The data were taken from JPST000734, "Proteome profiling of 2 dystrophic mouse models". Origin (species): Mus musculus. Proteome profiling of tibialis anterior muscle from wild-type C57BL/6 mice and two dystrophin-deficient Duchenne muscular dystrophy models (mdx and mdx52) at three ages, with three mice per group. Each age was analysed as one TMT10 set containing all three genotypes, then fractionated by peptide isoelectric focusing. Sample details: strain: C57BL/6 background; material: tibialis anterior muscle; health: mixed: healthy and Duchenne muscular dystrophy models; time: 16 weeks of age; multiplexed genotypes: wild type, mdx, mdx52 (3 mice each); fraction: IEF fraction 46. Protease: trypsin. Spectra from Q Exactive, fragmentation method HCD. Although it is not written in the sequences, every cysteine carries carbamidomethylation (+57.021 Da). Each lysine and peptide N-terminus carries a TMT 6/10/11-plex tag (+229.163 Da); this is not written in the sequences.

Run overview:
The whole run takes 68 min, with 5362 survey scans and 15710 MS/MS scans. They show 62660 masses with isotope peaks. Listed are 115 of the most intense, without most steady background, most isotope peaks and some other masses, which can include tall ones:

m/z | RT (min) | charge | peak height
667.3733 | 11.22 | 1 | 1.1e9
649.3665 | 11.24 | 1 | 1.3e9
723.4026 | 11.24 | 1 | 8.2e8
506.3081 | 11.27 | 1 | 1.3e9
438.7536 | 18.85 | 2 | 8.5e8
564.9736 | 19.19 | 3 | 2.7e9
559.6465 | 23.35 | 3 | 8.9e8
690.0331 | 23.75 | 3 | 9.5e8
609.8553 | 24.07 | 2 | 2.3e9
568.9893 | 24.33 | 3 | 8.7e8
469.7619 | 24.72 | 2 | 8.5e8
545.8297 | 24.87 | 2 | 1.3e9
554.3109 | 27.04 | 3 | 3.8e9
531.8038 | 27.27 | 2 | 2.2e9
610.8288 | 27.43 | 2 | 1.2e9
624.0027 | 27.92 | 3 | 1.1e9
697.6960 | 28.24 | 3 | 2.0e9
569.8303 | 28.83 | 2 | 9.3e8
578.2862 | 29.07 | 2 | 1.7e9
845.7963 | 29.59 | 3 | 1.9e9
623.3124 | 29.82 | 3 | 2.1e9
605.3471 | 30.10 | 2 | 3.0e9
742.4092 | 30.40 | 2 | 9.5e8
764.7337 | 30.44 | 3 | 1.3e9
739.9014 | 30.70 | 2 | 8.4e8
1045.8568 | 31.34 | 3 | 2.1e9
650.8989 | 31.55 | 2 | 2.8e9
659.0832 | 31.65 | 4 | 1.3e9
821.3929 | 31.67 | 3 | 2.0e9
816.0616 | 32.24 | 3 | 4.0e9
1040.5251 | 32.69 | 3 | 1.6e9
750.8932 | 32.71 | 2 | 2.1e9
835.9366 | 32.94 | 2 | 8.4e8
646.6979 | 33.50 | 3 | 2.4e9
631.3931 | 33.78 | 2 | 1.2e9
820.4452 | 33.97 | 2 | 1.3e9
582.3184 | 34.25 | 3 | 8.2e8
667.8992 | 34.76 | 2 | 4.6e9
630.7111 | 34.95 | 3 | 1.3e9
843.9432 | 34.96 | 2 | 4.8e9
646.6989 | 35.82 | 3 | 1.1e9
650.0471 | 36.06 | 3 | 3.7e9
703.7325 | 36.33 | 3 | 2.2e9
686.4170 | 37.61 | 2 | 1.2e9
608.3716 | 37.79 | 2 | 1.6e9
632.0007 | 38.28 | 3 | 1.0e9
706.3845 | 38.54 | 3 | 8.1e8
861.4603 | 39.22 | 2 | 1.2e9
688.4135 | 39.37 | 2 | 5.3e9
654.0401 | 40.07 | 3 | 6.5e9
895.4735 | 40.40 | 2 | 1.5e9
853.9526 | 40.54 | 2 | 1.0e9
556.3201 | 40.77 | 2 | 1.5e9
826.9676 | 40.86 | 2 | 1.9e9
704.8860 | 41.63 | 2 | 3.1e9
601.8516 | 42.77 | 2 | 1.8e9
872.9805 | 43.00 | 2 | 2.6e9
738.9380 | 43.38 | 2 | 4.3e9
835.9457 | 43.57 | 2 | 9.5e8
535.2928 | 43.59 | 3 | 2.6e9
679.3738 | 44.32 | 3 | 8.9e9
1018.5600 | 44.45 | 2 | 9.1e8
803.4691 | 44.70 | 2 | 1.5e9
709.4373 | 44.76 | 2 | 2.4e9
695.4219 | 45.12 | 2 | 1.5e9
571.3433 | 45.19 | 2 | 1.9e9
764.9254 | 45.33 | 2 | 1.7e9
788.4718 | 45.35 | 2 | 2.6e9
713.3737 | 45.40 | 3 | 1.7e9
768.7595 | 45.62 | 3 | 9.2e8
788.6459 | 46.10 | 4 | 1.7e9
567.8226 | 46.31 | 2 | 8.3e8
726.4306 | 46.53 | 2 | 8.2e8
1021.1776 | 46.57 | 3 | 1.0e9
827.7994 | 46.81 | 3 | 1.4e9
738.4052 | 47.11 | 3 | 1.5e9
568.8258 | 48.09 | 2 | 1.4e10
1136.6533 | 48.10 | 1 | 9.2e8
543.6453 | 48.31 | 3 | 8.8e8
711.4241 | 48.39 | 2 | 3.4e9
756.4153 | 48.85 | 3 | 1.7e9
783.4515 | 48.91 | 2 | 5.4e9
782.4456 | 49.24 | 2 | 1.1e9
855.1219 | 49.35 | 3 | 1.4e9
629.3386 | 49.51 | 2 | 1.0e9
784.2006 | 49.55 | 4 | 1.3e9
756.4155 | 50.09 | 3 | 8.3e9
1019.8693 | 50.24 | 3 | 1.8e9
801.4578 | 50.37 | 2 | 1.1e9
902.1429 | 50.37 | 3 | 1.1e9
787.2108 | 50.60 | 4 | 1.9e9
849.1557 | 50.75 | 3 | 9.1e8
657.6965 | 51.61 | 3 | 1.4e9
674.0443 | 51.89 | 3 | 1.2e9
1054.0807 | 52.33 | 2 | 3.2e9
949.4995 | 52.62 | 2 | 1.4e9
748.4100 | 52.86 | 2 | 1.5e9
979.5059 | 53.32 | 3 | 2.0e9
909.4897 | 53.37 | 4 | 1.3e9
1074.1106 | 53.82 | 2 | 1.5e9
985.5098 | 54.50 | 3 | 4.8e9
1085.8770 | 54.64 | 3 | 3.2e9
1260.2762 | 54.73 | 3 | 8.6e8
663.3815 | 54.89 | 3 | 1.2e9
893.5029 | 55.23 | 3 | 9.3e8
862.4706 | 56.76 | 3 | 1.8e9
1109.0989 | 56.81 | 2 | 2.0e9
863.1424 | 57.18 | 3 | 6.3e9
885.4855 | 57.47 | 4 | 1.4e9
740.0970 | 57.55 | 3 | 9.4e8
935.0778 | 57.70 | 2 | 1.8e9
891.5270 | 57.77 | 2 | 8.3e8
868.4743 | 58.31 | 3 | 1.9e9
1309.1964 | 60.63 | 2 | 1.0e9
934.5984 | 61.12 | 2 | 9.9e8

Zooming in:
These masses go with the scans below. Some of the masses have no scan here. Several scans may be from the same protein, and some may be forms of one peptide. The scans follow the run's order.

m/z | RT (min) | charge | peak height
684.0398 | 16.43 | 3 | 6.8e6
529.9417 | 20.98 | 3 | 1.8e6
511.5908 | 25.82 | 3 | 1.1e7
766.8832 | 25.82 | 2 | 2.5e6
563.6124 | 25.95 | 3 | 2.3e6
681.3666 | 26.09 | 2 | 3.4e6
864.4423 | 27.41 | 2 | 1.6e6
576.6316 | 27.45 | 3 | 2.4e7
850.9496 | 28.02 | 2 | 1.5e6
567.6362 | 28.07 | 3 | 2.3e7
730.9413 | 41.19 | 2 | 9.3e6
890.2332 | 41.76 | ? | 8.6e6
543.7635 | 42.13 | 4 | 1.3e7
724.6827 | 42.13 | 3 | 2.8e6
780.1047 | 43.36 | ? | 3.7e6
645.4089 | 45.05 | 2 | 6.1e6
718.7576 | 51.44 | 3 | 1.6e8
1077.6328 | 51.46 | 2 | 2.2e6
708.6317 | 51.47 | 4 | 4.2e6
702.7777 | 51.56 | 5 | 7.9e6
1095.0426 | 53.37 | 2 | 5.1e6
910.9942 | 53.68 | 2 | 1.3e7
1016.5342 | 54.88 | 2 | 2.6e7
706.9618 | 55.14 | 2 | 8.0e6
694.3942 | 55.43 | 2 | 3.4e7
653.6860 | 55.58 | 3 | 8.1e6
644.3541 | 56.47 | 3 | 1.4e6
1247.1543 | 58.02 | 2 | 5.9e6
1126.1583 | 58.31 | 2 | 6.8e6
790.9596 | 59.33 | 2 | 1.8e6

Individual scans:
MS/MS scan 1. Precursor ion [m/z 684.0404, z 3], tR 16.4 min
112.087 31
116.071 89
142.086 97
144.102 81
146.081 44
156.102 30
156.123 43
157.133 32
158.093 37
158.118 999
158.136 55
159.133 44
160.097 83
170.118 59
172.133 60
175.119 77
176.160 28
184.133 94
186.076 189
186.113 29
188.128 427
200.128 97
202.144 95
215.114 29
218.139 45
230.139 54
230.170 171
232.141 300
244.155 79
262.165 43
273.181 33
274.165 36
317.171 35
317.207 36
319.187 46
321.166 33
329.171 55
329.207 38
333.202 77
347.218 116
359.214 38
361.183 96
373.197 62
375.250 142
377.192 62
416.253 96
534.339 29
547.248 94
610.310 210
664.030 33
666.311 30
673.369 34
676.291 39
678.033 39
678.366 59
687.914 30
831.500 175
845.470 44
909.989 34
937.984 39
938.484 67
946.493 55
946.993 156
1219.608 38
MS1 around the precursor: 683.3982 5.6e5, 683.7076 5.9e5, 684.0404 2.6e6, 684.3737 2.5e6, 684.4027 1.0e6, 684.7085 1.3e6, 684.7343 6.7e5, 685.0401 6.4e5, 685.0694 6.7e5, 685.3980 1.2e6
Explained peaks:
m/z 175.119: y1+ +R
m/z 232.141: y2+ +G
m/z 361.183: y3+ +E
m/z 547.248: y5+ +GE
m/z 676.291: y6+ +E
m/z 1219.608: y9+ +GKE
m/z 610.310: y9++
m/z 359.214: b1+ +E
m/z 831.500: b3+ +KN[Deamidated]
m/z 416.253: b3++
m/z 687.914: b6++ +GKE
m/z 845.470: b9++ +EGE
m/z 909.989: b10++ +E
m/z 158.093: y1-NH3+
m/z 215.114: y2-NH3+
m/z 678.033: p-H2O+++
m/z 678.366: p-NH3+++
m/z 673.369: int(GKEE)
m/z 112.087: imm. R-NH3
m/z 230.170: cleaved tag
Assignment: EKN[Deamidated]GKEEGEEGR
Certainty: 0.99

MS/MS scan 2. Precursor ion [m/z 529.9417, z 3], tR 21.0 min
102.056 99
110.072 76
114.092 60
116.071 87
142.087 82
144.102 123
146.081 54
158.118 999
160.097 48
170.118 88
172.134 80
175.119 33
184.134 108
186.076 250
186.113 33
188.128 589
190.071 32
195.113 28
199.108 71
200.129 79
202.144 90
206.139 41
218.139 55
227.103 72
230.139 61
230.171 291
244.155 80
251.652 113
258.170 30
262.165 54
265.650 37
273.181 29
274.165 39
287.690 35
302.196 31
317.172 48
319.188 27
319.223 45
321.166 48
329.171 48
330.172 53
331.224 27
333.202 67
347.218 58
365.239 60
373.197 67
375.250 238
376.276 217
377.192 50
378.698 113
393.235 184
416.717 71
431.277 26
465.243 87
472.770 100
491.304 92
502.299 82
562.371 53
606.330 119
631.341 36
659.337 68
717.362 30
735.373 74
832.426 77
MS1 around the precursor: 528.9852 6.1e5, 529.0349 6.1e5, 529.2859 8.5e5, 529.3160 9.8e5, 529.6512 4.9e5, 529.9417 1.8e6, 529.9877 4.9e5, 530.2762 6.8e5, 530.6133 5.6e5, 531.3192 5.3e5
Explained peaks:
m/z 376.276: y1+ +K
m/z 491.304: y2+ +D
m/z 606.330: y3+ +D
m/z 735.373: y4+ +E
m/z 832.426: y5+ +P
m/z 416.717: y5++
m/z 465.243: y6++ +P
m/z 393.235: b1+ +Y
m/z 265.650: b2++ +H
m/z 659.337: b3+ +E
m/z 330.172: b3++
m/z 378.698: b4++ +P
m/z 717.362: y4-H2O+
m/z 321.166: b3-H2O++
m/z 365.239: a1+
m/z 502.299: a2+
m/z 631.341: a3+
m/z 102.056: imm. E
m/z 110.072: imm. H
m/z 230.171: cleaved tag
Assignment: YHEPPEDDK
Certainty: 0.99

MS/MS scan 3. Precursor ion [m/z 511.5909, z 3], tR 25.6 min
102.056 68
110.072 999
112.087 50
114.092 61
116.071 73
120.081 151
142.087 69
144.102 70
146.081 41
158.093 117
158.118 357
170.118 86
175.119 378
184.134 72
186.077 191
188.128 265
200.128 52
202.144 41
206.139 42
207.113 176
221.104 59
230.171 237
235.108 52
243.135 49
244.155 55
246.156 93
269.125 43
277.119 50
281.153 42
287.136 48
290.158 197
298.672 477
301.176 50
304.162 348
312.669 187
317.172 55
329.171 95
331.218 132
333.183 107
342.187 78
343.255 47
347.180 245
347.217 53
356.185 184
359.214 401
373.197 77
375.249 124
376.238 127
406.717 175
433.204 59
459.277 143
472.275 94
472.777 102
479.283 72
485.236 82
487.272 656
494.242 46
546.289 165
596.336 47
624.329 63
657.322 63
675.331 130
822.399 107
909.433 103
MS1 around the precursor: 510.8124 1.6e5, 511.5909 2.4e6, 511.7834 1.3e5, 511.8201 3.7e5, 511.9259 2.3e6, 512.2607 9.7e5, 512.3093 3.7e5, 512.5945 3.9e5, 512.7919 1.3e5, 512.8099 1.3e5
Explained peaks:
m/z 175.119: y1+ +R
m/z 304.162: y2+ +E
m/z 433.204: y3+ +E
m/z 546.289: y4+ +L
m/z 675.331: y5+ +E
m/z 822.399: y6+ +F
m/z 909.433: y7+ +S
m/z 359.214: b1+ +E
m/z 487.272: b2+ +Q
m/z 624.329: b3+ +H
m/z 312.669: b3++
m/z 356.185: b4++ +S
m/z 494.242: b6++ +FE
m/z 158.093: y1-NH3+
m/z 287.136: y2-NH3+
m/z 657.322: y5-H2O+
m/z 347.180: b4-H2O++
m/z 485.236: b6-H2O++
m/z 331.218: a1+
m/z 459.277: a2+
m/z 596.336: a3+
m/z 207.113: int(SF-CO)
m/z 235.108: int(SF)
m/z 243.135: int(EL)
m/z 277.119: int(FE)
m/z 102.056: imm. E
m/z 110.072: imm. H
m/z 112.087: imm. R-NH3
m/z 120.081: imm. F
m/z 230.171: cleaved tag
Assignment: EQHSFELEER
Certainty: 0.99

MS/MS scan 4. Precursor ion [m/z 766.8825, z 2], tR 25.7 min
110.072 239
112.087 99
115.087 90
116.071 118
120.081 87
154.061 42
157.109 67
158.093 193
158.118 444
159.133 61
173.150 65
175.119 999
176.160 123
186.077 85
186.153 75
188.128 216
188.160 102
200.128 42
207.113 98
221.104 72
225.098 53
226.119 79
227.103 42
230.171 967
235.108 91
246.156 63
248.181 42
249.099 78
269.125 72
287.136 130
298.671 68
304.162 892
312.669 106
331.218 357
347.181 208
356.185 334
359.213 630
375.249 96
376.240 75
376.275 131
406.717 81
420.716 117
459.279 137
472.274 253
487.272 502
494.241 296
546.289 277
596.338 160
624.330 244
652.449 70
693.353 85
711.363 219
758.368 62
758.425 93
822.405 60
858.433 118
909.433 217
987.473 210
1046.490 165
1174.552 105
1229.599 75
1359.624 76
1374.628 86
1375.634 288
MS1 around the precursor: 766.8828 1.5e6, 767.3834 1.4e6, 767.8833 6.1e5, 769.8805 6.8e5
The same neutral mass as scan 3, at another charge and at about the same time. Recurring here: scan 3's b2+, b3+, b6++, y1+, y2+, y4+, y6+ and y7+.
Explained peaks:
m/z 175.119: y1+ +R
m/z 304.162: y2+ +E
m/z 546.289: y4+ +LE
m/z 822.405: y6+ +FE
m/z 909.433: y7+ +S
m/z 1046.490: y8+ +H
m/z 1174.552: y9+ +Q
m/z 359.213: b1+ +E
m/z 487.272: b2+ +Q
m/z 624.330: b3+ +H
m/z 711.363: b4+ +S
m/z 858.433: b5+ +F
m/z 987.473: b6+ +E
m/z 494.241: b6++
m/z 1229.599: b8+ +LE
m/z 157.109: y1-H2O+
m/z 158.093: y1-NH3+
m/z 287.136: y2-NH3+
m/z 693.353: b4-H2O+
m/z 420.716: b5-H2O++
m/z 331.218: a1+
m/z 459.279: a2+
m/z 596.338: a3+
m/z 758.368: p-NH3++
m/z 207.113: int(SF-CO)
m/z 225.098: int(HS)
m/z 235.108: int(SF)
m/z 110.072: imm. H
m/z 112.087: imm. R-NH3
m/z 120.081: imm. F
m/z 230.171: cleaved tag
Assignment: EQHSFELEER
Certainty: 0.99

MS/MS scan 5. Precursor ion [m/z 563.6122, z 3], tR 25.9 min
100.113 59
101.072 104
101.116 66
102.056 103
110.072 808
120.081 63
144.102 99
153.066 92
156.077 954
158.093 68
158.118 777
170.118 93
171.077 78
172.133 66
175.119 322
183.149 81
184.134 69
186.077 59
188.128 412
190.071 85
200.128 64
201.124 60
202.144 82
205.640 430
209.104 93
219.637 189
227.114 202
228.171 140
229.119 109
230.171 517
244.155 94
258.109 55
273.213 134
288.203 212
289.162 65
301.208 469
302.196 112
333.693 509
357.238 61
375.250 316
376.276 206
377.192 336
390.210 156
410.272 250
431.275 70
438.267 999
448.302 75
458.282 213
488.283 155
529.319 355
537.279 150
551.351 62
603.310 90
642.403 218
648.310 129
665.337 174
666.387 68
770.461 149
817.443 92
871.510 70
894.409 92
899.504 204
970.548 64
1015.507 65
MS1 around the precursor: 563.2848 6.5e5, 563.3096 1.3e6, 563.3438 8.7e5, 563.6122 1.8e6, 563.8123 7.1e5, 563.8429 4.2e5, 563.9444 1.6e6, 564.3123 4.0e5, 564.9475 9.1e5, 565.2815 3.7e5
Explained peaks:
m/z 175.119: y1+ +R
m/z 289.162: y2+ +N
m/z 390.210: y3+ +T
m/z 537.279: y4+ +F
m/z 665.337: y5+ +Q
m/z 894.409: y8+ +GGD
m/z 301.208: b1+ +A
m/z 438.267: b2+ +H
m/z 219.637: b2++
m/z 551.351: b3+ +L
m/z 333.693: b4++ +D
m/z 158.093: y1-NH3+
m/z 648.310: y5-NH3+
m/z 273.213: a1+
m/z 410.272: a2+
m/z 101.072: imm. Q
m/z 102.056: imm. E
m/z 110.072: imm. H
m/z 120.081: imm. F
m/z 230.171: cleaved tag
Assignment: AHLDEGGDQFTNR
Certainty: 0.99

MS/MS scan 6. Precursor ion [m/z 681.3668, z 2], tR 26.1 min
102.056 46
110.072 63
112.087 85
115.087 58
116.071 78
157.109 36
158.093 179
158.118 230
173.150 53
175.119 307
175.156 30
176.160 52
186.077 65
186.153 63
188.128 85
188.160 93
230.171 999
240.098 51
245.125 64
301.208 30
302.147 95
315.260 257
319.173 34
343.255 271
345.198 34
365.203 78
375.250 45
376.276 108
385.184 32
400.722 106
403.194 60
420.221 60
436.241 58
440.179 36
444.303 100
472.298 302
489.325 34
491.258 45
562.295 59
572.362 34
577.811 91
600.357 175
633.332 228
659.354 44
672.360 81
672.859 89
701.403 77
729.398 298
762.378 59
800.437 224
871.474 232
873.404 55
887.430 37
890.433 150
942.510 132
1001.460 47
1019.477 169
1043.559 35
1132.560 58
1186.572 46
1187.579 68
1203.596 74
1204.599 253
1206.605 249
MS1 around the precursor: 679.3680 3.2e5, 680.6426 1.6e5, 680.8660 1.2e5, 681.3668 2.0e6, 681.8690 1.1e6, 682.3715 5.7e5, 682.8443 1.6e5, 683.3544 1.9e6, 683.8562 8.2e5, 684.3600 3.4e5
Explained peaks:
m/z 175.119: y1+ +R
m/z 319.173: y3+ +GS
m/z 420.221: y4+ +T
m/z 491.258: y5+ +A
m/z 562.295: y6+ +A
m/z 633.332: y7+ +A
m/z 762.378: y8+ +E
m/z 890.433: y9+ +Q
m/z 1019.477: y10+ +Q[Deamidated]
m/z 343.255: b1+ +L
m/z 472.298: b2+ +Q[Deamidated]
m/z 600.357: b3+ +Q
m/z 729.398: b4+ +E
m/z 800.437: b5+ +A
m/z 871.474: b6+ +A
m/z 942.510: b7+ +A
m/z 1043.559: b8+ +T
m/z 157.109: y1-H2O+
m/z 158.093: y1-NH3+
m/z 245.125: y2-NH3+
m/z 302.147: y3-NH3+
m/z 403.194: y4-NH3+
m/z 873.404: y9-NH3+
m/z 1001.460: y10-H2O+
m/z 315.260: a1+
m/z 444.303: a2+
m/z 572.362: a3+
m/z 701.403: a4+
m/z 672.360: p-H2O++
m/z 672.859: p-NH3++
m/z 102.056: imm. E
m/z 112.087: imm. R-NH3
m/z 230.171: cleaved tag
Assignment: LQ[Deamidated]QEAAATGSR
Certainty: 0.99

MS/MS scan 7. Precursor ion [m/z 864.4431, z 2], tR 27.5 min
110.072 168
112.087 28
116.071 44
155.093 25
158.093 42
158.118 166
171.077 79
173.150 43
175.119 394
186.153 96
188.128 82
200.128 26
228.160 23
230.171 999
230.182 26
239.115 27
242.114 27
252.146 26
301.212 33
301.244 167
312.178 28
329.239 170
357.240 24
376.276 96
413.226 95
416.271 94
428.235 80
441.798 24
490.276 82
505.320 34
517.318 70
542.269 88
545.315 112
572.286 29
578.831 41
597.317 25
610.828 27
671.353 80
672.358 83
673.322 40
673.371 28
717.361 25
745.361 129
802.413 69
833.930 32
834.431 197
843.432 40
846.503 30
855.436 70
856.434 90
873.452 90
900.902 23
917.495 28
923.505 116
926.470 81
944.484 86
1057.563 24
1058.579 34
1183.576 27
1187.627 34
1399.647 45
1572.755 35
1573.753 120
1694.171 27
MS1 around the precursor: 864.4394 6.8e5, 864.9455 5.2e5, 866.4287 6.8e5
Explained peaks:
m/z 175.119: y1+ +R
m/z 312.178: y2+ +H
m/z 413.226: y3+ +T
m/z 542.269: y4+ +E
m/z 855.436: y7+ +ALE
m/z 926.470: y8+ +A
m/z 1183.576: y10+ +QE
m/z 1399.647: y12+ +SE
m/z 329.239: b1+ +V
m/z 416.271: b2+ +S
m/z 545.315: b3+ +E
m/z 673.371: b4+ +Q
m/z 802.413: b5+ +E
m/z 873.452: b6+ +A
m/z 944.484: b7+ +A
m/z 158.093: y1-NH3+
m/z 856.434: b6-NH3+
m/z 301.244: a1+
m/z 517.318: a3+
m/z 110.072: imm. H
m/z 112.087: imm. R-NH3
m/z 230.171: cleaved tag
Assignment: VSEQEAALEETHR
Certainty: 0.99

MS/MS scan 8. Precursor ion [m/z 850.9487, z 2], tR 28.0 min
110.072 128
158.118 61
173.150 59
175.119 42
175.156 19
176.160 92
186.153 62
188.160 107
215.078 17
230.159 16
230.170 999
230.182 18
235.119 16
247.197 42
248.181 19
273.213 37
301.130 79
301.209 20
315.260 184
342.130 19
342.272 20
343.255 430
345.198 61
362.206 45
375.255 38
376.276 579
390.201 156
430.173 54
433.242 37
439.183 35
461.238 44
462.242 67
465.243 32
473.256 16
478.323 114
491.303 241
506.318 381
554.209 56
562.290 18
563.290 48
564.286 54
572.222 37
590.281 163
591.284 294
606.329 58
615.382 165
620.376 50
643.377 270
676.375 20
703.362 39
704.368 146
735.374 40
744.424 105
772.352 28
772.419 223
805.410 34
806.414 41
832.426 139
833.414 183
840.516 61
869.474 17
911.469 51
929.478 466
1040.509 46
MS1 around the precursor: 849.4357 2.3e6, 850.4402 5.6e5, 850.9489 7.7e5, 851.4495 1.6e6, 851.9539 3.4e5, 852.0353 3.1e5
Against scan 2, this peptide measures about 113.08 Da heavier. The peaks in common include that scan's y1+, y2+, y3+, y4+, y5+ and y6++. Shifted by that mass: that scan's b1+ to 506.318 (b2+ here), b3+ to 772.419 (b4+ here).
Explained peaks:
m/z 376.276: y1+ +K
m/z 491.303: y2+ +D
m/z 606.329: y3+ +D
m/z 735.374: y4+ +E
m/z 832.426: y5+ +P
m/z 929.478: y6+ +P
m/z 465.243: y6++
m/z 343.255: b1+ +L
m/z 506.318: b2+ +Y
m/z 643.377: b3+ +H
m/z 772.419: b4+ +E
m/z 869.474: b5+ +P
m/z 911.469: y6-H2O+
m/z 1040.509: y7-H2O+
m/z 315.260: a1+
m/z 478.323: a2+
m/z 615.382: a3+
m/z 744.424: a4+
m/z 301.130: int(YH)
m/z 342.130: int(PED)
m/z 430.173: int(YHE)
m/z 439.183: int(PPED)
m/z 554.209: int(PPEDD)
m/z 110.072: imm. H
m/z 230.170: cleaved tag
Assignment: LYHEPPEDDK
Certainty: 0.99

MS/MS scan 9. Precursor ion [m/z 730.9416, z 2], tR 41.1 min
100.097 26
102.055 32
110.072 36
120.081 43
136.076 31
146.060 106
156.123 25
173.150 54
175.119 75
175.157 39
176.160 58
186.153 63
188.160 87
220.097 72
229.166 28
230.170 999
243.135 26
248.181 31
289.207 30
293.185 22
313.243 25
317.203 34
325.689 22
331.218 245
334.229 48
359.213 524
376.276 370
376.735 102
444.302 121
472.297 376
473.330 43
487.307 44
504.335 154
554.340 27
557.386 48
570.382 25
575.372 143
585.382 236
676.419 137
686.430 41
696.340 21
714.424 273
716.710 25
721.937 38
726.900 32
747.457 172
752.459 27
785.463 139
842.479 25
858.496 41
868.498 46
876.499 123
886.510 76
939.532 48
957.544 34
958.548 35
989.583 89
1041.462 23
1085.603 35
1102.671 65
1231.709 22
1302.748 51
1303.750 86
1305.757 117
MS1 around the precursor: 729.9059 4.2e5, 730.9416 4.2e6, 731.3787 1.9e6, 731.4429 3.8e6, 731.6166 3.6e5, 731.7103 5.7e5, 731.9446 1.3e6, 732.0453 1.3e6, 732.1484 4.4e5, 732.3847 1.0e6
Explained peaks:
m/z 376.276: y1+ +K
m/z 504.335: y2+ +Q
m/z 575.372: y3+ +A
m/z 676.419: y4+ +T
m/z 747.457: y5+ +A
m/z 876.499: y6+ +E
m/z 989.583: y7+ +L
m/z 1102.671: y8+ +L
m/z 359.213: b1+ +E
m/z 472.297: b2+ +L
m/z 585.382: b3+ +L
m/z 714.424: b4+ +E
m/z 785.463: b5+ +A
m/z 886.510: b6+ +T
m/z 957.544: b7+ +A
m/z 1085.603: b8+ +Q
m/z 487.307: y2-NH3+
m/z 858.496: y6-H2O+
m/z 868.498: b6-H2O+
m/z 939.532: b7-H2O+
m/z 331.218: a1+
m/z 444.302: a2+
m/z 557.386: a3+
m/z 686.430: a4+
m/z 721.937: p-H2O++
m/z 243.135: int(LE)
m/z 102.055: imm. E
m/z 230.170: cleaved tag
m/z 958.548: b7+ isotope
Assignment: ELLEATAQK
Certainty: 0.99

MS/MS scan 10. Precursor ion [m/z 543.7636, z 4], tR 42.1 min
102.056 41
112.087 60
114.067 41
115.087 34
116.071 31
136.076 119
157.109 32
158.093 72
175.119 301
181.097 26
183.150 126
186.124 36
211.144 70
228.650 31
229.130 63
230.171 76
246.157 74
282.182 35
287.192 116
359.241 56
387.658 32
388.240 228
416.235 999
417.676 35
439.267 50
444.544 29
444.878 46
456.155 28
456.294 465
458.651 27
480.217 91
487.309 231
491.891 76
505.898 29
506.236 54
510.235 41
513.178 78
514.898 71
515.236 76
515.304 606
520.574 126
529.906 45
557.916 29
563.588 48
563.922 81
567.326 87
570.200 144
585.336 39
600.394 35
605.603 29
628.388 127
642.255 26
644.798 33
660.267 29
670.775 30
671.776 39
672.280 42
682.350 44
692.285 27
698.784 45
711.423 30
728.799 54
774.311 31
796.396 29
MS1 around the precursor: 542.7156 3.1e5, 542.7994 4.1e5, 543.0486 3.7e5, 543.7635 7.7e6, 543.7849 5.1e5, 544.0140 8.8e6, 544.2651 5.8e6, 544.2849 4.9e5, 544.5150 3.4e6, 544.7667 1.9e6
Explained peaks:
m/z 175.119: y1+ +R
m/z 246.157: y2+ +A
m/z 359.241: y3+ +I
m/z 456.294: y4+ +P
m/z 228.650: y4++
m/z 510.235: y9++
m/z 671.776: y11++ +YC
m/z 287.192: b1+ +G
m/z 416.235: b2+ +E
m/z 515.304: b3+ +V
m/z 628.388: b4+ +I
m/z 157.109: y1-H2O+
m/z 158.093: y1-NH3+
m/z 229.130: y2-NH3+
m/z 439.267: y4-NH3+
m/z 417.676: y7-NH3++
m/z 711.423: b5-H2O+
m/z 388.240: a2+
m/z 487.309: a3+
m/z 600.394: a4+
m/z 183.150: int(PI-CO)
m/z 211.144: int(PI)
m/z 282.182: int(PIA)
m/z 102.056: imm. E
m/z 112.087: imm. R-NH3
m/z 136.076: imm. Y
m/z 230.171: cleaved tag
m/z 672.280: y11++ isotope
Assignment: GEVITTYCPANNEPIAR plus a calcium ion in place of two protons (+37.947 Da), site not determined
Certainty: 0.90

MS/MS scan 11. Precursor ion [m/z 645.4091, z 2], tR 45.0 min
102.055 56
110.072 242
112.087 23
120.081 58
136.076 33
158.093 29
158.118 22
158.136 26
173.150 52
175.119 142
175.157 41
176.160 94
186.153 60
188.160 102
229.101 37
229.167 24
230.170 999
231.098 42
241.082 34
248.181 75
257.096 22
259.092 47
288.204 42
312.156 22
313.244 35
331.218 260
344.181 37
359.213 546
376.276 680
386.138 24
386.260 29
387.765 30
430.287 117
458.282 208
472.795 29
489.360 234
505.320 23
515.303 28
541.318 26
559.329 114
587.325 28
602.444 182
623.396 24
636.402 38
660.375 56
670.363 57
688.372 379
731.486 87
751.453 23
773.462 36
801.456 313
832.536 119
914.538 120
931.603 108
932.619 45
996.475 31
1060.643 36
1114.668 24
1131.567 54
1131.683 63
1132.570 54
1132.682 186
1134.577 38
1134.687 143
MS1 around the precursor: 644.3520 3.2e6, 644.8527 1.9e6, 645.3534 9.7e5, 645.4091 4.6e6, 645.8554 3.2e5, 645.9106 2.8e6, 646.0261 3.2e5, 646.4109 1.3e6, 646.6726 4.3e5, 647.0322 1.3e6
Explained peaks:
m/z 376.276: y1+ +K
m/z 489.360: y2+ +I
m/z 602.444: y3+ +L
m/z 731.486: y4+ +E
m/z 832.536: y5+ +T
m/z 931.603: y6+ +V
m/z 359.213: b1+ +E
m/z 458.282: b2+ +V
m/z 559.329: b3+ +T
m/z 688.372: b4+ +E
m/z 801.456: b5+ +L
m/z 914.538: b6+ +I
m/z 541.318: b3-H2O+
m/z 670.363: b4-H2O+
m/z 331.218: a1+
m/z 430.287: a2+
m/z 660.375: a4+
m/z 773.462: a5+
m/z 636.402: p-H2O++
m/z 231.098: int(TE)
m/z 344.181: int(TEL)
m/z 102.055: imm. E
m/z 230.170: cleaved tag
Assignment: EVTELIK
Certainty: 0.99

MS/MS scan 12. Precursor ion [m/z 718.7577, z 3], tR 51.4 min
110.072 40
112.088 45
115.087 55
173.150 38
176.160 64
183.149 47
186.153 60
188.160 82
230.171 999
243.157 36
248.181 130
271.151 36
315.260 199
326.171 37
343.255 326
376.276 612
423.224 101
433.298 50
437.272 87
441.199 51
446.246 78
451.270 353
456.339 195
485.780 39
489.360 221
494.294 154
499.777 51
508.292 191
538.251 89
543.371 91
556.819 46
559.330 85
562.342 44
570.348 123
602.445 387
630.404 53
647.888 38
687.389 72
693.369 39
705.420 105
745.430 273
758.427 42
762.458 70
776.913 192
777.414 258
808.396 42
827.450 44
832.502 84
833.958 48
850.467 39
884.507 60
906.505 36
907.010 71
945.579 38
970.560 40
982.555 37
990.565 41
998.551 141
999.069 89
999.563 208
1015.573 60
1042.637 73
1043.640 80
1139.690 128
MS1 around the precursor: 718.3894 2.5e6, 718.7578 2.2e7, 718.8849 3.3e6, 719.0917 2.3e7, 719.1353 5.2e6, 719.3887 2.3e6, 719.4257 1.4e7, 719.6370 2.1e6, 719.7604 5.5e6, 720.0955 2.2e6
Explained peaks:
m/z 376.276: y1+ +K
m/z 489.360: y2+ +I
m/z 602.445: y3+ +L
m/z 832.502: y5+ +DD
m/z 945.579: y6+ +I
m/z 1042.637: y7+ +P
m/z 1139.690: y8+ +P
m/z 570.348: y8++
m/z 705.420: y10++ +RN
m/z 906.505: y14++
m/z 343.255: b1+ +L
m/z 456.339: b2+ +L
m/z 543.371: b3+ +S
m/z 630.404: b4+ +S
m/z 745.430: b5+ +D
m/z 451.270: b6++ +R
m/z 1015.573: b7+ +N
m/z 508.292: b7++
m/z 556.819: b8++ +P
m/z 776.913: b12++
m/z 884.507: b6-NH3+
m/z 998.551: b7-NH3+
m/z 499.777: b7-NH3++
m/z 315.260: a1+
m/z 243.157: int(RN-CO)
m/z 271.151: int(RN)
m/z 326.171: int(PID)
m/z 423.224: int(PPID)
m/z 441.199: int(PIDD)
m/z 538.251: int(PPIDD)
m/z 112.088: imm. R-NH3
m/z 230.171: cleaved tag
m/z 777.414: b12++ isotope
m/z 907.010: y14++ isotope
m/z 1043.640: y7+ isotope
Assignment: LLSSDRNPPIDDLIK
Certainty: 0.99

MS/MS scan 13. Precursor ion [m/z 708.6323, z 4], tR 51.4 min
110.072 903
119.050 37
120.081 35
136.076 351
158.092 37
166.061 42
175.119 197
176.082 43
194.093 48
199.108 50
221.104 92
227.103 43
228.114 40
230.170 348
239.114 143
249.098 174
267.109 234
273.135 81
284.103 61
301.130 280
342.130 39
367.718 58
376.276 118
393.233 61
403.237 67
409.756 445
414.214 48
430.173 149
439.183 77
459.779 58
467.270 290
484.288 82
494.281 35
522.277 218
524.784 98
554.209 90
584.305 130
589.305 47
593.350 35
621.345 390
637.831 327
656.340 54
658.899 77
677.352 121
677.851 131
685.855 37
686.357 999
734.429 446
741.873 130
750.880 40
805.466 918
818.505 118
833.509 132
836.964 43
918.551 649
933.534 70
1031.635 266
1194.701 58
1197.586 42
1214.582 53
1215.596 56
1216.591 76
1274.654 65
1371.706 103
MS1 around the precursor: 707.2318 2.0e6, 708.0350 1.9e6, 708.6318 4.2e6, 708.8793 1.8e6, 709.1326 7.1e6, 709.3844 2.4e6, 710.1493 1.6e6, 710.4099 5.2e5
Explained peaks:
m/z 175.119: y1+ +R
m/z 818.505: y5+
m/z 409.756: y5++
m/z 933.534: y6+ +D
m/z 467.270: y6++
m/z 524.784: y7++ +D
m/z 589.305: y8++ +E
m/z 1274.654: y9+ +P
m/z 637.831: y9++
m/z 1371.706: y10+ +P
m/z 686.357: y10++
m/z 750.880: y11++ +E
m/z 393.233: b1+ +Y
m/z 522.277: b2+ +E
m/z 621.345: b3+ +V
m/z 734.429: b4+ +L
m/z 805.466: b5+ +A
m/z 918.551: b6+ +L
m/z 1031.635: b7+ +L
m/z 1194.701: b8+ +Y
m/z 158.092: y1-NH3+
m/z 677.352: y10-H2O++
m/z 677.851: y10-NH3++
m/z 741.873: y11-H2O++
m/z 494.281: a2+
m/z 593.350: a3+
m/z 199.108: int(EP-CO)
m/z 227.103: int(EP)
m/z 239.114: int(HE-CO)
m/z 249.098: int(HE-H2O)
m/z 267.109: int(HE)
m/z 273.135: int(YH-CO)
m/z 301.130: int(YH)
m/z 342.130: int(PED)
m/z 414.214: int(LYH)
m/z 430.173: int(YHE)
m/z 439.183: int(PPED)
m/z 554.209: int(PPEDD)
m/z 110.072: imm. H
m/z 136.076: imm. Y
m/z 230.170: cleaved tag
Assignment: YEVLALLYHEPPEDDKASQR
Certainty: 0.99

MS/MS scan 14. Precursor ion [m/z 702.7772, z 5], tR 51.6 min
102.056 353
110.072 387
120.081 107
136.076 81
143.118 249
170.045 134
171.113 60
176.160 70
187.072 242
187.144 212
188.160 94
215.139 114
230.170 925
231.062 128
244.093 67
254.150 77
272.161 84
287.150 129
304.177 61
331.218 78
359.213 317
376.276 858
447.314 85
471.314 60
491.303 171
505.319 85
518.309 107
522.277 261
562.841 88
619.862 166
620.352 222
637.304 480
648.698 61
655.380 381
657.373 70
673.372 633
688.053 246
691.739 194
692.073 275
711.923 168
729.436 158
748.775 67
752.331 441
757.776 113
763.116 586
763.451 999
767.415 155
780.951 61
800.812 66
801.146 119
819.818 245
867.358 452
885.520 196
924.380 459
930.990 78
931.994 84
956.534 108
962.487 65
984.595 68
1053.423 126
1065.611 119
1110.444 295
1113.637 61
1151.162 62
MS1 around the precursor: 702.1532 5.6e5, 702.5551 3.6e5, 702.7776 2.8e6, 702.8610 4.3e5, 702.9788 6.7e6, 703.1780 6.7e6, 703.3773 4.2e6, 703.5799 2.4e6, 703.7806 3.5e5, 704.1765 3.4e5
Explained peaks:
m/z 376.276: y1+ +K
m/z 491.303: y2+ +D
m/z 620.352: y3+ +E
m/z 767.415: y4+ +F
m/z 562.841: y5++ +K
m/z 619.862: y6++ +N
m/z 655.380: y7++ +A
m/z 711.923: y8++ +L
m/z 885.520: y11++ +PLH
m/z 691.739: y13+++ +FR
m/z 729.436: y14+++ +I
m/z 763.116: y15+++ +T
m/z 800.812: y16+++ +I
m/z 819.818: y17+++ +G
m/z 359.213: b1+ +E
m/z 522.277: b2+ +Y
m/z 637.304: b3+ +D
m/z 752.331: b4+ +D
m/z 867.358: b5+ +N[Deamidated]
m/z 924.380: b6+ +G
m/z 1053.423: b7+ +E
m/z 1110.444: b8+ +G
m/z 331.218: a1+
m/z 143.118: int(GI-CO)
m/z 171.113: int(GI)
m/z 187.072: int(GE)
m/z 187.144: int(IT-CO)
m/z 215.139: int(IT)
m/z 231.062: int(DD)
m/z 244.093: int(GEG)
m/z 254.150: int(GIT-H2O)
m/z 272.161: int(GIT)
m/z 304.177: int(FR)
m/z 518.309: int(TIFR)
m/z 102.056: imm. E
m/z 110.072: imm. H
m/z 120.081: imm. F
m/z 136.076: imm. Y
m/z 230.170: cleaved tag
m/z 692.073: y13+++ isotope
m/z 763.451: y15+++ isotope
m/z 801.146: y16+++ isotope
Assignment: EYDDN[Deamidated]GEGITIFRPLHLANKFEDK
Certainty: 0.99

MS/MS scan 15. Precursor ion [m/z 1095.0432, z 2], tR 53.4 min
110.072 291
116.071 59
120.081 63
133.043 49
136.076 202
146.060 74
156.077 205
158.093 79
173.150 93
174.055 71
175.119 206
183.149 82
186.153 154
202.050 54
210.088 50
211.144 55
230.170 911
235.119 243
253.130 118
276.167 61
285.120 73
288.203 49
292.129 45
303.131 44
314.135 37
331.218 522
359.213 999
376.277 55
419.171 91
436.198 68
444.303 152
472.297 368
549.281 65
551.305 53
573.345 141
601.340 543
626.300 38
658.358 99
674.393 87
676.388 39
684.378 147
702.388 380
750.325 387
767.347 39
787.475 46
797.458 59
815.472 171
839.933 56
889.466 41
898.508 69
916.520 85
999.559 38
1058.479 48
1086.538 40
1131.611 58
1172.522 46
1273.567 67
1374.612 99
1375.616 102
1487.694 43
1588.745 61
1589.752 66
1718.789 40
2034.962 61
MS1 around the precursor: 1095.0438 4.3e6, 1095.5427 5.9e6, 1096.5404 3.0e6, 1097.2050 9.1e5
Explained peaks:
m/z 175.119: y1+ +R
m/z 276.167: y2+ +T
m/z 436.198: y3+ +C
m/z 549.281: y4+ +L
m/z 767.347: y5+ +W[Dioxidation]
m/z 1058.479: y7+ +YQ
m/z 1172.522: y8+ +N
m/z 1273.567: y9+ +T
m/z 1374.612: y10+ +T
m/z 1487.694: y11+ +L
m/z 1588.745: y12+ +T
m/z 359.213: b1+ +E
m/z 472.297: b2+ +L
m/z 601.340: b3+ +E
m/z 702.388: b4+ +T
m/z 815.472: b5+ +L
m/z 916.520: b6+ +T
m/z 1131.611: b8+ +TN
m/z 158.093: y1-NH3+
m/z 419.171: y3-NH3+
m/z 750.325: y5-NH3+
m/z 684.378: b4-H2O+
m/z 797.458: b5-H2O+
m/z 898.508: b6-H2O+
m/z 999.559: b7-H2O+
m/z 331.218: a1+
m/z 444.303: a2+
m/z 573.345: a3+
m/z 674.393: a4+
m/z 787.475: a5+
m/z 1086.538: p-NH3++
m/z 292.129: int(YQ)
m/z 133.043: imm. C(cam)
m/z 136.076: imm. Y
m/z 230.170: cleaved tag
m/z 1375.616: y10+ isotope
m/z 1589.752: y12+ isotope
Assignment: ELETLTTNYQW[Dioxidation]LCTR
Certainty: 0.90

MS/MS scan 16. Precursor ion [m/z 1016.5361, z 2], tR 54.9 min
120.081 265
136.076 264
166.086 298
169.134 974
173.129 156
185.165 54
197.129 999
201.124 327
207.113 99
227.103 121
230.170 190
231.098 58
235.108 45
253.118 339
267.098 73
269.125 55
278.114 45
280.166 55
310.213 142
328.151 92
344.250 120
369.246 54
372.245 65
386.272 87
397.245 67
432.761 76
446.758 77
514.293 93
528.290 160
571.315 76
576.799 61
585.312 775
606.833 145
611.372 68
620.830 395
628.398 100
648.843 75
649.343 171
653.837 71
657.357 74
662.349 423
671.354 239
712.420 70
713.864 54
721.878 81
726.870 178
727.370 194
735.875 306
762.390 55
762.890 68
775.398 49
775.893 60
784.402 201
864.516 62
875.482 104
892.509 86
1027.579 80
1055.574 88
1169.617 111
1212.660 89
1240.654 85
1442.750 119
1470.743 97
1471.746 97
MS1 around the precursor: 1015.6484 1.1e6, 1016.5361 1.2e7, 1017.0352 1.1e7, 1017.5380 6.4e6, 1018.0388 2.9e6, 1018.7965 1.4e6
Explained peaks:
m/z 166.086: y1+ +F
m/z 253.118: y2+ +S
m/z 386.272: b1+ +R
m/z 628.398: b3+ +LE
m/z 892.509: b5+ +TY
m/z 1055.574: b6+ +Y
m/z 1169.617: b7+ +N
m/z 585.312: b7++
m/z 1240.654: b8+ +A
m/z 620.830: b8++
m/z 671.354: b9++ +T
m/z 1470.743: b10+ +E
m/z 735.875: b10++
m/z 784.402: b11++ +P
m/z 235.108: y2-H2O+
m/z 611.372: b3-NH3+
m/z 712.420: b4-NH3+
m/z 875.482: b5-NH3+
m/z 576.799: b7-NH3++
m/z 662.349: b9-H2O++
m/z 726.870: b10-H2O++
m/z 775.398: b11-H2O++
m/z 775.893: b11-NH3++
m/z 864.516: a5+
m/z 1027.579: a6+
m/z 1212.660: a8+
m/z 1442.750: a10+
m/z 169.134: int(PV-CO)
m/z 173.129: int(IS-CO)
m/z 197.129: int(PV)
m/z 201.124: int(IS)
m/z 227.103: int(EP)
m/z 231.098: int(ET)
m/z 278.114: int(YN)
m/z 310.213: int(PVI)
m/z 328.151: int(TEP)
m/z 397.245: int(PVIS)
m/z 120.081: imm. F
m/z 136.076: imm. Y
m/z 230.170: cleaved tag
m/z 727.370: b10-H2O++ isotope
m/z 1471.746: b10+ isotope
Assignment: RLETYYNATEPVISF
Certainty: 0.99

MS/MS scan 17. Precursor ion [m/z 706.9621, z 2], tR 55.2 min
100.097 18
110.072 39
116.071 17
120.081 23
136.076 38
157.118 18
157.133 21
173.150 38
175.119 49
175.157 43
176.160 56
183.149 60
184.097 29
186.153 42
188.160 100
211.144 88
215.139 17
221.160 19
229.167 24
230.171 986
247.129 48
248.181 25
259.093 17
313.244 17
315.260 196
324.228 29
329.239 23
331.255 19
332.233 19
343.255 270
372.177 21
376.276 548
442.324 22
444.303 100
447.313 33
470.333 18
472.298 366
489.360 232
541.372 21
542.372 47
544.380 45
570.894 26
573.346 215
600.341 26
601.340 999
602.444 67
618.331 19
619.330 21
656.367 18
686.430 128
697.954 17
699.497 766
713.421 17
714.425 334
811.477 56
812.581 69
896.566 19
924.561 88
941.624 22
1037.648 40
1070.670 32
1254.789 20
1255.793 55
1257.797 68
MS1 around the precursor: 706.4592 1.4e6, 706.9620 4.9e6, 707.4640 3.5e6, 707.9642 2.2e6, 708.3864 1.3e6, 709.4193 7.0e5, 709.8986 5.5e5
Explained peaks:
m/z 376.276: y1+ +K
m/z 489.360: y2+ +I
m/z 602.444: y3+ +L
m/z 699.497: y4+ +P
m/z 812.581: y5+ +I
m/z 941.624: y6+ +E
m/z 1070.670: y7+ +E
m/z 343.255: b1+ +L
m/z 472.298: b2+ +E
m/z 601.340: b3+ +E
m/z 714.425: b4+ +I
m/z 811.477: b5+ +P
m/z 924.561: b6+ +L
m/z 1037.648: b7+ +I
m/z 315.260: a1+
m/z 444.303: a2+
m/z 573.346: a3+
m/z 686.430: a4+
m/z 896.566: a6+
m/z 697.954: p-H2O++
m/z 183.149: int(IP-CO)
m/z 211.144: int(IP)
m/z 259.093: int(EE)
m/z 324.228: int(IPL)
m/z 372.177: int(EEI)
m/z 230.171: cleaved tag
Assignment: LEEIPLIK
Certainty: 0.99

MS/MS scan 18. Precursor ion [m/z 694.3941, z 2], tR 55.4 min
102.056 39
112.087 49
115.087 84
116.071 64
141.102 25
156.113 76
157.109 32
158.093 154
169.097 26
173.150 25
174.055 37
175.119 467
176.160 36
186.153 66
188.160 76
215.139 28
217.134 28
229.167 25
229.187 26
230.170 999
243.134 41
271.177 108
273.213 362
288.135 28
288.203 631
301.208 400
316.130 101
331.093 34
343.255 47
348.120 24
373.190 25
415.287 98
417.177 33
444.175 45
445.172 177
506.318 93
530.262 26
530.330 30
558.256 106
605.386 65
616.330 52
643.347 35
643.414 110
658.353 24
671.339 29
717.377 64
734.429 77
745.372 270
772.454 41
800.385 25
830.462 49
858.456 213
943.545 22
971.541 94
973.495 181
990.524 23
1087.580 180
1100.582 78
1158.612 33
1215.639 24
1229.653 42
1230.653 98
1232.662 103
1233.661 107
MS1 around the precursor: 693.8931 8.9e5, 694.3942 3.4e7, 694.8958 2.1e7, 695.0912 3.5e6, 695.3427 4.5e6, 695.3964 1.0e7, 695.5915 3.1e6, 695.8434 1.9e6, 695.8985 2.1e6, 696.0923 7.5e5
Explained peaks:
m/z 175.119: y1+ +R
m/z 288.203: y2+ +L
m/z 530.330: y4+ +LE
m/z 643.414: y5+ +L
m/z 772.454: y6+ +E
m/z 990.524: y7+ +W[Dioxidation]
m/z 1087.580: y8+ +P
m/z 301.208: b1+ +A
m/z 616.330: b3+ +PW[Dioxidation]
m/z 745.372: b4+ +E
m/z 858.456: b5+ +L
m/z 971.541: b6+ +L
m/z 1100.582: b7+ +E
m/z 157.109: y1-H2O+
m/z 158.093: y1-NH3+
m/z 271.177: y2-NH3+
m/z 973.495: y7-NH3+
m/z 273.213: a1+
m/z 717.377: a4+
m/z 830.462: a5+
m/z 943.545: a6+
m/z 215.139: int(EL-CO)
m/z 243.134: int(EL)
m/z 288.135: int(PW[Dioxidation]-CO)
m/z 316.130: int(PW[Dioxidation])
m/z 348.120: int(W[Dioxidation]E)
m/z 445.172: int(PW[Dioxidation]E)
m/z 558.256: int(PW[Dioxidation]EL)
m/z 671.339: int(PW[Dioxidation]ELL)
m/z 800.385: int(PW[Dioxidation]ELLE)
m/z 102.056: imm. E
m/z 112.087: imm. R-NH3
m/z 230.170: cleaved tag
Assignment: APW[Dioxidation]ELLELR
Certainty: 0.90

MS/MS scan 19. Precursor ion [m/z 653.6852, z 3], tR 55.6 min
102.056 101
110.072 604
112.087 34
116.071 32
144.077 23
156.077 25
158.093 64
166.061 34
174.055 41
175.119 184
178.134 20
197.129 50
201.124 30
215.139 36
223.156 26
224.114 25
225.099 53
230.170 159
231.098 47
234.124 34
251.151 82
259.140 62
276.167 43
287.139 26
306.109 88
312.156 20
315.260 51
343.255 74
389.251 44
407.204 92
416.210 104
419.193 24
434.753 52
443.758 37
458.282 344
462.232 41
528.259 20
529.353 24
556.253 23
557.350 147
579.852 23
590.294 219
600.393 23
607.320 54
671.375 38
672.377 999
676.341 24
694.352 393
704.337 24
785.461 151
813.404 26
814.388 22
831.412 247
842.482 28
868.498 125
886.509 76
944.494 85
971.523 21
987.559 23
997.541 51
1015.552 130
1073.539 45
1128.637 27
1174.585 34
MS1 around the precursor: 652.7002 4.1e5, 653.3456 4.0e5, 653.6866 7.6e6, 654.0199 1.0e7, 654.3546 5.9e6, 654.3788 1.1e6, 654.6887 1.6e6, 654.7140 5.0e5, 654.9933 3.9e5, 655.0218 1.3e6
Explained peaks:
m/z 175.119: y1+ +R
m/z 276.167: y2+ +T
m/z 389.251: y3+ +I
m/z 607.320: y4+ +W[Dioxidation]
m/z 694.352: y5+ +S
m/z 831.412: y6+ +H
m/z 416.210: y6++
m/z 944.494: y7+ +L
m/z 1073.539: y8+ +E
m/z 1174.585: y9+ +T
m/z 343.255: b1+ +L
m/z 458.282: b2+ +D
m/z 557.350: b3+ +V
m/z 672.377: b4+ +D
m/z 785.461: b5+ +I
m/z 886.509: b6+ +T
m/z 1015.552: b7+ +E
m/z 1128.637: b8+ +L
m/z 158.093: y1-NH3+
m/z 259.140: y2-NH3+
m/z 590.294: y4-NH3+
m/z 676.341: y5-H2O+
m/z 813.404: y6-H2O+
m/z 814.388: y6-NH3+
m/z 407.204: y6-H2O++
m/z 868.498: b6-H2O+
m/z 997.541: b7-H2O+
m/z 315.260: a1+
m/z 529.353: a3+
m/z 987.559: a7+
m/z 197.129: int(IT-H2O)
m/z 215.139: int(IT)
m/z 223.156: int(LH-CO)
m/z 225.099: int(HS)
m/z 231.098: int(TE)
m/z 251.151: int(LH)
m/z 306.109: int(SW[Dioxidation])
m/z 419.193: int(SW[Dioxidation]I)
m/z 556.253: int(LHSW[Dioxidation])
m/z 102.056: imm. E
m/z 110.072: imm. H
m/z 112.087: imm. R-NH3
m/z 230.170: cleaved tag
Assignment: LDVDITELHSW[Dioxidation]ITR
Certainty: 0.90

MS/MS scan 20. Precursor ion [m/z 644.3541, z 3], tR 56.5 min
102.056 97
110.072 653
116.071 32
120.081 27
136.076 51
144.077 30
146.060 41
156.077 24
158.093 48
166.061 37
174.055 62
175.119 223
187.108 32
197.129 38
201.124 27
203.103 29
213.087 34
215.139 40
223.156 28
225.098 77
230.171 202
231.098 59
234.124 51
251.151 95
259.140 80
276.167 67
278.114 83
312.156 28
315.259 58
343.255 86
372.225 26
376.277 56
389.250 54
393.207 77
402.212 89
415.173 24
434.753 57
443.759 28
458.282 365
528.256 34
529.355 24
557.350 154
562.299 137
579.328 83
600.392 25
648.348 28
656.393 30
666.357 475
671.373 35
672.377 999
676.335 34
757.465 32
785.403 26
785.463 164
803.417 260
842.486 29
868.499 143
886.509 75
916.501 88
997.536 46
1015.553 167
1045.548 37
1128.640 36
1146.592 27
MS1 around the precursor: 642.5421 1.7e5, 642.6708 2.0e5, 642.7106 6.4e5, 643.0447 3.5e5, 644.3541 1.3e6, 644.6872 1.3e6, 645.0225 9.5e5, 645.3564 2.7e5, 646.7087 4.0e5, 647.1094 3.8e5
Compared with scan 19, the neutral mass is about 27.99 Da lighter. Shared peaks include scan 19's b4+, b5+, b6+, b7+, b8+, y1+, y2+ and y3+. Shifted by that mass, divided by the ion's charge: scan 19's y4+ to 579.328, y5+ to 666.357, y6+ to 803.417, y6++ to 402.212, y7+ to 916.501.
Explained peaks:
m/z 175.119: y1+ +R
m/z 276.167: y2+ +T
m/z 389.250: y3+ +I
m/z 579.328: y4+ +W[Trp->Kynurenin]
m/z 666.357: y5+ +S
m/z 803.417: y6+ +H
m/z 402.212: y6++
m/z 916.501: y7+ +L
m/z 1045.548: y8+ +E
m/z 1146.592: y9+ +T
m/z 343.255: b1+ +L
m/z 458.282: b2+ +D
m/z 557.350: b3+ +V
m/z 672.377: b4+ +D
m/z 785.463: b5+ +I
m/z 886.509: b6+ +T
m/z 1015.553: b7+ +E
m/z 1128.640: b8+ +L
m/z 158.093: y1-NH3+
m/z 259.140: y2-NH3+
m/z 372.225: y3-NH3+
m/z 562.299: y4-NH3+
m/z 648.348: y5-H2O+
m/z 785.403: y6-H2O+
m/z 393.207: y6-H2O++
m/z 868.499: b6-H2O+
m/z 997.536: b7-H2O+
m/z 315.259: a1+
m/z 529.355: a3+
m/z 757.465: a5+
m/z 197.129: int(IT-H2O)
m/z 203.103: int(TE-CO)
m/z 213.087: int(TE-H2O)
m/z 215.139: int(IT)
m/z 223.156: int(LH-CO)
m/z 225.098: int(HS)
m/z 231.098: int(TE)
m/z 251.151: int(LH)
m/z 278.114: int(SW[Trp->Kynurenin])
m/z 415.173: int(HSW[Trp->Kynurenin])
m/z 528.256: int(LHSW[Trp->Kynurenin])
m/z 102.056: imm. E
m/z 110.072: imm. H
m/z 230.171: cleaved tag
Assignment: LDVDITELHSW[Trp->Kynurenin]ITR
Certainty: 0.90

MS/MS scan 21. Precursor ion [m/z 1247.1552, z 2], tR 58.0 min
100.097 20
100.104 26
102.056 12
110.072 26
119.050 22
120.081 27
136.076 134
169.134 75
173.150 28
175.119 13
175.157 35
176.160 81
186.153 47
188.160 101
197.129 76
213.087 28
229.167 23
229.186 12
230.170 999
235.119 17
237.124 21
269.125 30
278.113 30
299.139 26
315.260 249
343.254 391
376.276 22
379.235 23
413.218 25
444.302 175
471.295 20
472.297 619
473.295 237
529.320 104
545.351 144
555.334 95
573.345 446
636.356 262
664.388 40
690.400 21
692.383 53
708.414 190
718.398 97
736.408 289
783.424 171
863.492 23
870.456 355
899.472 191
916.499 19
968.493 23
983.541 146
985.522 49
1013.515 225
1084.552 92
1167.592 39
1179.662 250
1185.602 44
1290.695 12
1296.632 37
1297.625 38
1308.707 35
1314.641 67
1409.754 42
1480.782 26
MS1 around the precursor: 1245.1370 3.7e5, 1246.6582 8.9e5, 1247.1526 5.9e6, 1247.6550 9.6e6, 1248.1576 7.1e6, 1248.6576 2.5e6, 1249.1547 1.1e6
Explained peaks:
m/z 376.276: y1+ +K
m/z 473.295: y2+ +D[Dehydrated]
m/z 636.356: y3+ +Y
m/z 783.424: y4+ +F
m/z 870.456: y5+ +S
m/z 983.541: y6+ +I
m/z 1179.662: y8+ +PV
m/z 1308.707: y9+ +E
m/z 1409.754: y10+ +T
m/z 1480.782: y11+ +A
m/z 343.254: b1+ +L
m/z 472.297: b2+ +E
m/z 573.345: b3+ +T
m/z 736.408: b4+ +Y
m/z 899.472: b5+ +Y
m/z 1013.515: b6+ +N
m/z 1084.552: b7+ +A
m/z 1185.602: b8+ +T
m/z 1314.641: b9+ +E
m/z 1290.695: y9-H2O+
m/z 555.334: b3-H2O+
m/z 718.398: b4-H2O+
m/z 1167.592: b8-H2O+
m/z 1296.632: b9-H2O+
m/z 1297.625: b9-NH3+
m/z 315.260: a1+
m/z 444.302: a2+
m/z 545.351: a3+
m/z 708.414: a4+
m/z 985.522: a6+
m/z 169.134: int(PV-CO)
m/z 197.129: int(PV)
m/z 278.113: int(YN)
m/z 102.056: imm. E
m/z 120.081: imm. F
m/z 136.076: imm. Y
m/z 230.170: cleaved tag
Assignment: LETYYNATEPVISFYD[Dehydrated]K
Certainty: 0.90

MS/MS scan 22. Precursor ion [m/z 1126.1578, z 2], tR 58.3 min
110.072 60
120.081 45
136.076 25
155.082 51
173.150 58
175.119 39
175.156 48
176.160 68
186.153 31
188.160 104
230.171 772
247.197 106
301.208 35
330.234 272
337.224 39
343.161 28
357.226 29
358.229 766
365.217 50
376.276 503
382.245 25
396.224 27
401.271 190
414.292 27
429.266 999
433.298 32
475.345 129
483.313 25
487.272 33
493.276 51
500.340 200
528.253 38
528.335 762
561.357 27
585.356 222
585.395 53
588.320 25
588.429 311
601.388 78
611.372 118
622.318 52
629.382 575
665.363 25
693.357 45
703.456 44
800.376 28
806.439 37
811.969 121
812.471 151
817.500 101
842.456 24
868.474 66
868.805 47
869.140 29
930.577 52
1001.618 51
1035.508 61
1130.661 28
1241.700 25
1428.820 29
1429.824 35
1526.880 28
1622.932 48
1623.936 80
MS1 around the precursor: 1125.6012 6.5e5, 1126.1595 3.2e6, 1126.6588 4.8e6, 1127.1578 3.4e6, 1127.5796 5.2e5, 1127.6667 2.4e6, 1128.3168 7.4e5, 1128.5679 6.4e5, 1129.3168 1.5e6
Explained peaks:
m/z 376.276: y1+ +K
m/z 475.345: y2+ +V
m/z 588.429: y3+ +L
m/z 703.456: y4+ +D
m/z 817.500: y5+ +N
m/z 930.577: y6+ +I
m/z 1001.618: y7+ +A
m/z 1130.661: y8+ +E
m/z 1428.820: y11+ +GLQ
m/z 1622.932: y13+ +PP
m/z 811.969: y13++
m/z 358.229: b1+ +Q
m/z 429.266: b2+ +A
m/z 528.335: b3+ +V
m/z 629.382: b4+ +T
m/z 1241.700: y9-NH3+
m/z 611.372: b4-H2O+
m/z 330.234: a1+
m/z 401.271: a2+
m/z 500.340: a3+
m/z 601.388: a4+
m/z 155.082: int(PG)
m/z 343.161: int(IND)
m/z 365.217: int(PPGL)
m/z 396.224: int(PGLQ)
m/z 493.276: int(PPGLQ)
m/z 622.318: int(PPGLQE)
m/z 230.171: cleaved tag
m/z 812.471: y13++ isotope
m/z 1429.824: y11+ isotope
m/z 1623.936: y13+ isotope
Assignment: QAVTPPGLQEAINDLVK
Certainty: 0.99

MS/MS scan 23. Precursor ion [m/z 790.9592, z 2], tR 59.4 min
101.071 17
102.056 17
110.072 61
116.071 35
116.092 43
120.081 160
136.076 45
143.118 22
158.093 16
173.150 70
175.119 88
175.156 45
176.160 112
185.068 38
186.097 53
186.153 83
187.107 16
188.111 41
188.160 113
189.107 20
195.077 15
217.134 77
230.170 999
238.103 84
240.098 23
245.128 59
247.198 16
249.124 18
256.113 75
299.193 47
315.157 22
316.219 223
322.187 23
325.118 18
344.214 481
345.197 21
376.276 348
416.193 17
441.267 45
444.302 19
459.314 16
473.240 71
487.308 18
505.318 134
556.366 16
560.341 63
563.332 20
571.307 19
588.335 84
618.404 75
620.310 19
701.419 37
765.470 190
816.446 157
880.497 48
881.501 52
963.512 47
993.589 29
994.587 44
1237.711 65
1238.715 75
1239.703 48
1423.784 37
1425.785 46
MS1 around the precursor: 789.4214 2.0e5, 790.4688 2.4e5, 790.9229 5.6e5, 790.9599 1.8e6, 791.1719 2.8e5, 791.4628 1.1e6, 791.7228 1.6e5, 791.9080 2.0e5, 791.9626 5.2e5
Explained peaks:
m/z 376.276: y1+ +K
m/z 505.318: y2+ +Q[Deamidated]
m/z 618.404: y3+ +L
m/z 765.470: y4+ +F
m/z 880.497: y5+ +D
m/z 993.589: y6+ +L
m/z 1237.711: y8+ +PF
m/z 344.214: b1+ +N
m/z 441.267: b2+ +P
m/z 588.335: b3+ +F
m/z 701.419: b4+ +L
m/z 816.446: b5+ +D
m/z 963.512: b6+ +F
m/z 487.308: y2-H2O+
m/z 571.307: b3-NH3+
m/z 316.219: a1+
m/z 560.341: a3+
m/z 217.134: int(PF-CO)
m/z 245.128: int(PF)
m/z 473.240: int(PFLD)
m/z 620.310: int(PFLDF)
m/z 120.081: imm. F
m/z 230.170: cleaved tag
m/z 881.501: y5+ isotope
m/z 1238.715: y8+ isotope
Assignment: NPFLDFLQ[Deamidated]K
Certainty: 0.99

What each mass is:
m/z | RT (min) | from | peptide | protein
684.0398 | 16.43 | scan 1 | EKN[Deamidated]GKEEGEEGR | Nomo1
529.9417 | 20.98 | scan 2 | YHEPPEDDK | Casq1
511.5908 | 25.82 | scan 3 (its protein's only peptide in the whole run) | EQHSFELEER | Atl3 (rests on one peptide)
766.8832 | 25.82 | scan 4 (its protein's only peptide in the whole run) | EQHSFELEER | Atl3 (rests on one peptide)
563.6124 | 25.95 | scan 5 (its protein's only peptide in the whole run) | AHLDEGGDQFTNR | Itga11 (rests on one peptide)
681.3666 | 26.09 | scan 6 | LQ[Deamidated]QEAAATGSR | Adss1
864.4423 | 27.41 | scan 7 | VSEQEAALEETHR | Dmd
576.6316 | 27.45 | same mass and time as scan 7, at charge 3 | VSEQEAALEETHR | Dmd
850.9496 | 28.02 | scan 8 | LYHEPPEDDK | Casq1
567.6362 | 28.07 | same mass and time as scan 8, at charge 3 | LYHEPPEDDK | Casq1
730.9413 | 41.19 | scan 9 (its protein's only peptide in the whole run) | ELLEATAQK | Spta1 (rests on one peptide)
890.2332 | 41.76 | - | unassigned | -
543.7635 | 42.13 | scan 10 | GEVITTYCPANNEPIAR and a calcium ion in place of two protons (+37.947 Da), position not fixed by the fragments | Aldh7a1
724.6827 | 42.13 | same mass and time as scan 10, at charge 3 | GEVITTYCPANNEPIAR and a calcium ion in place of two protons (+37.947 Da), position not fixed by the fragments | Aldh7a1
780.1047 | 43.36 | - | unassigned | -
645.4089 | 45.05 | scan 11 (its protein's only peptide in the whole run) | EVTELIK | Gtf2a2 (rests on one peptide)
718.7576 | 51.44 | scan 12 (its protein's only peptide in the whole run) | LLSSDRNPPIDDLIK | Kpna4 (or a close relative) (rests on one peptide)
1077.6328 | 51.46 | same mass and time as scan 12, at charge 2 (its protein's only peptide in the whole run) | LLSSDRNPPIDDLIK | Kpna4 (or a close relative) (rests on one peptide)
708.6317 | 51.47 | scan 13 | YEVLALLYHEPPEDDKASQR | Casq1
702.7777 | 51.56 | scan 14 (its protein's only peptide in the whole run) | EYDDN[Deamidated]GEGITIFRPLHLANKFEDK | Pdia3 (rests on one peptide)
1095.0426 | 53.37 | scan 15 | ELETLTTNYQW[Dioxidation]LCTR | Dmd
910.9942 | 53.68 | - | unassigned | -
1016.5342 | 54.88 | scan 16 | RLETYYNATEPVISF | Ak1
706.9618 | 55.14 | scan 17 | LEEIPLIK | Eif3a
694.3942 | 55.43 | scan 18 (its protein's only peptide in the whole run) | APW[Dioxidation]ELLELR | Yars1 (rests on one peptide)
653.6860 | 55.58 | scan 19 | LDVDITELHSW[Dioxidation]ITR | Dmd
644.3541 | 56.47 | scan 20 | LDVDITELHSW[Trp->Kynurenin]ITR | Dmd
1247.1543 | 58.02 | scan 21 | LETYYNATEPVISFYD[Dehydrated]K | Ak1
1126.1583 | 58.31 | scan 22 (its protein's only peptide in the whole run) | QAVTPPGLQEAINDLVK | Pgm3 (rests on one peptide)
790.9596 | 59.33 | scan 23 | NPFLDFLQ[Deamidated]K | Ampd1

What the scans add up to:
- Scans 2, 8 and 13: 3 peptides of Calsequestrin-1 (Casq1, O09165). These scans cover residues 64-83 of its 405 residues.
- Scans 7, 15, 19 and 20: 3 peptides of Dystrophin (Dmd, P11531). These scans cover residues 726-739, 1241-1255 and 2670-2682 of its 3678 residues.
- Scans 16 and 21: 2 peptides of Adenylate kinase isoenzyme 1 (Ak1, Q9R0Y5). These scans cover residues 149-166 of its 194 residues.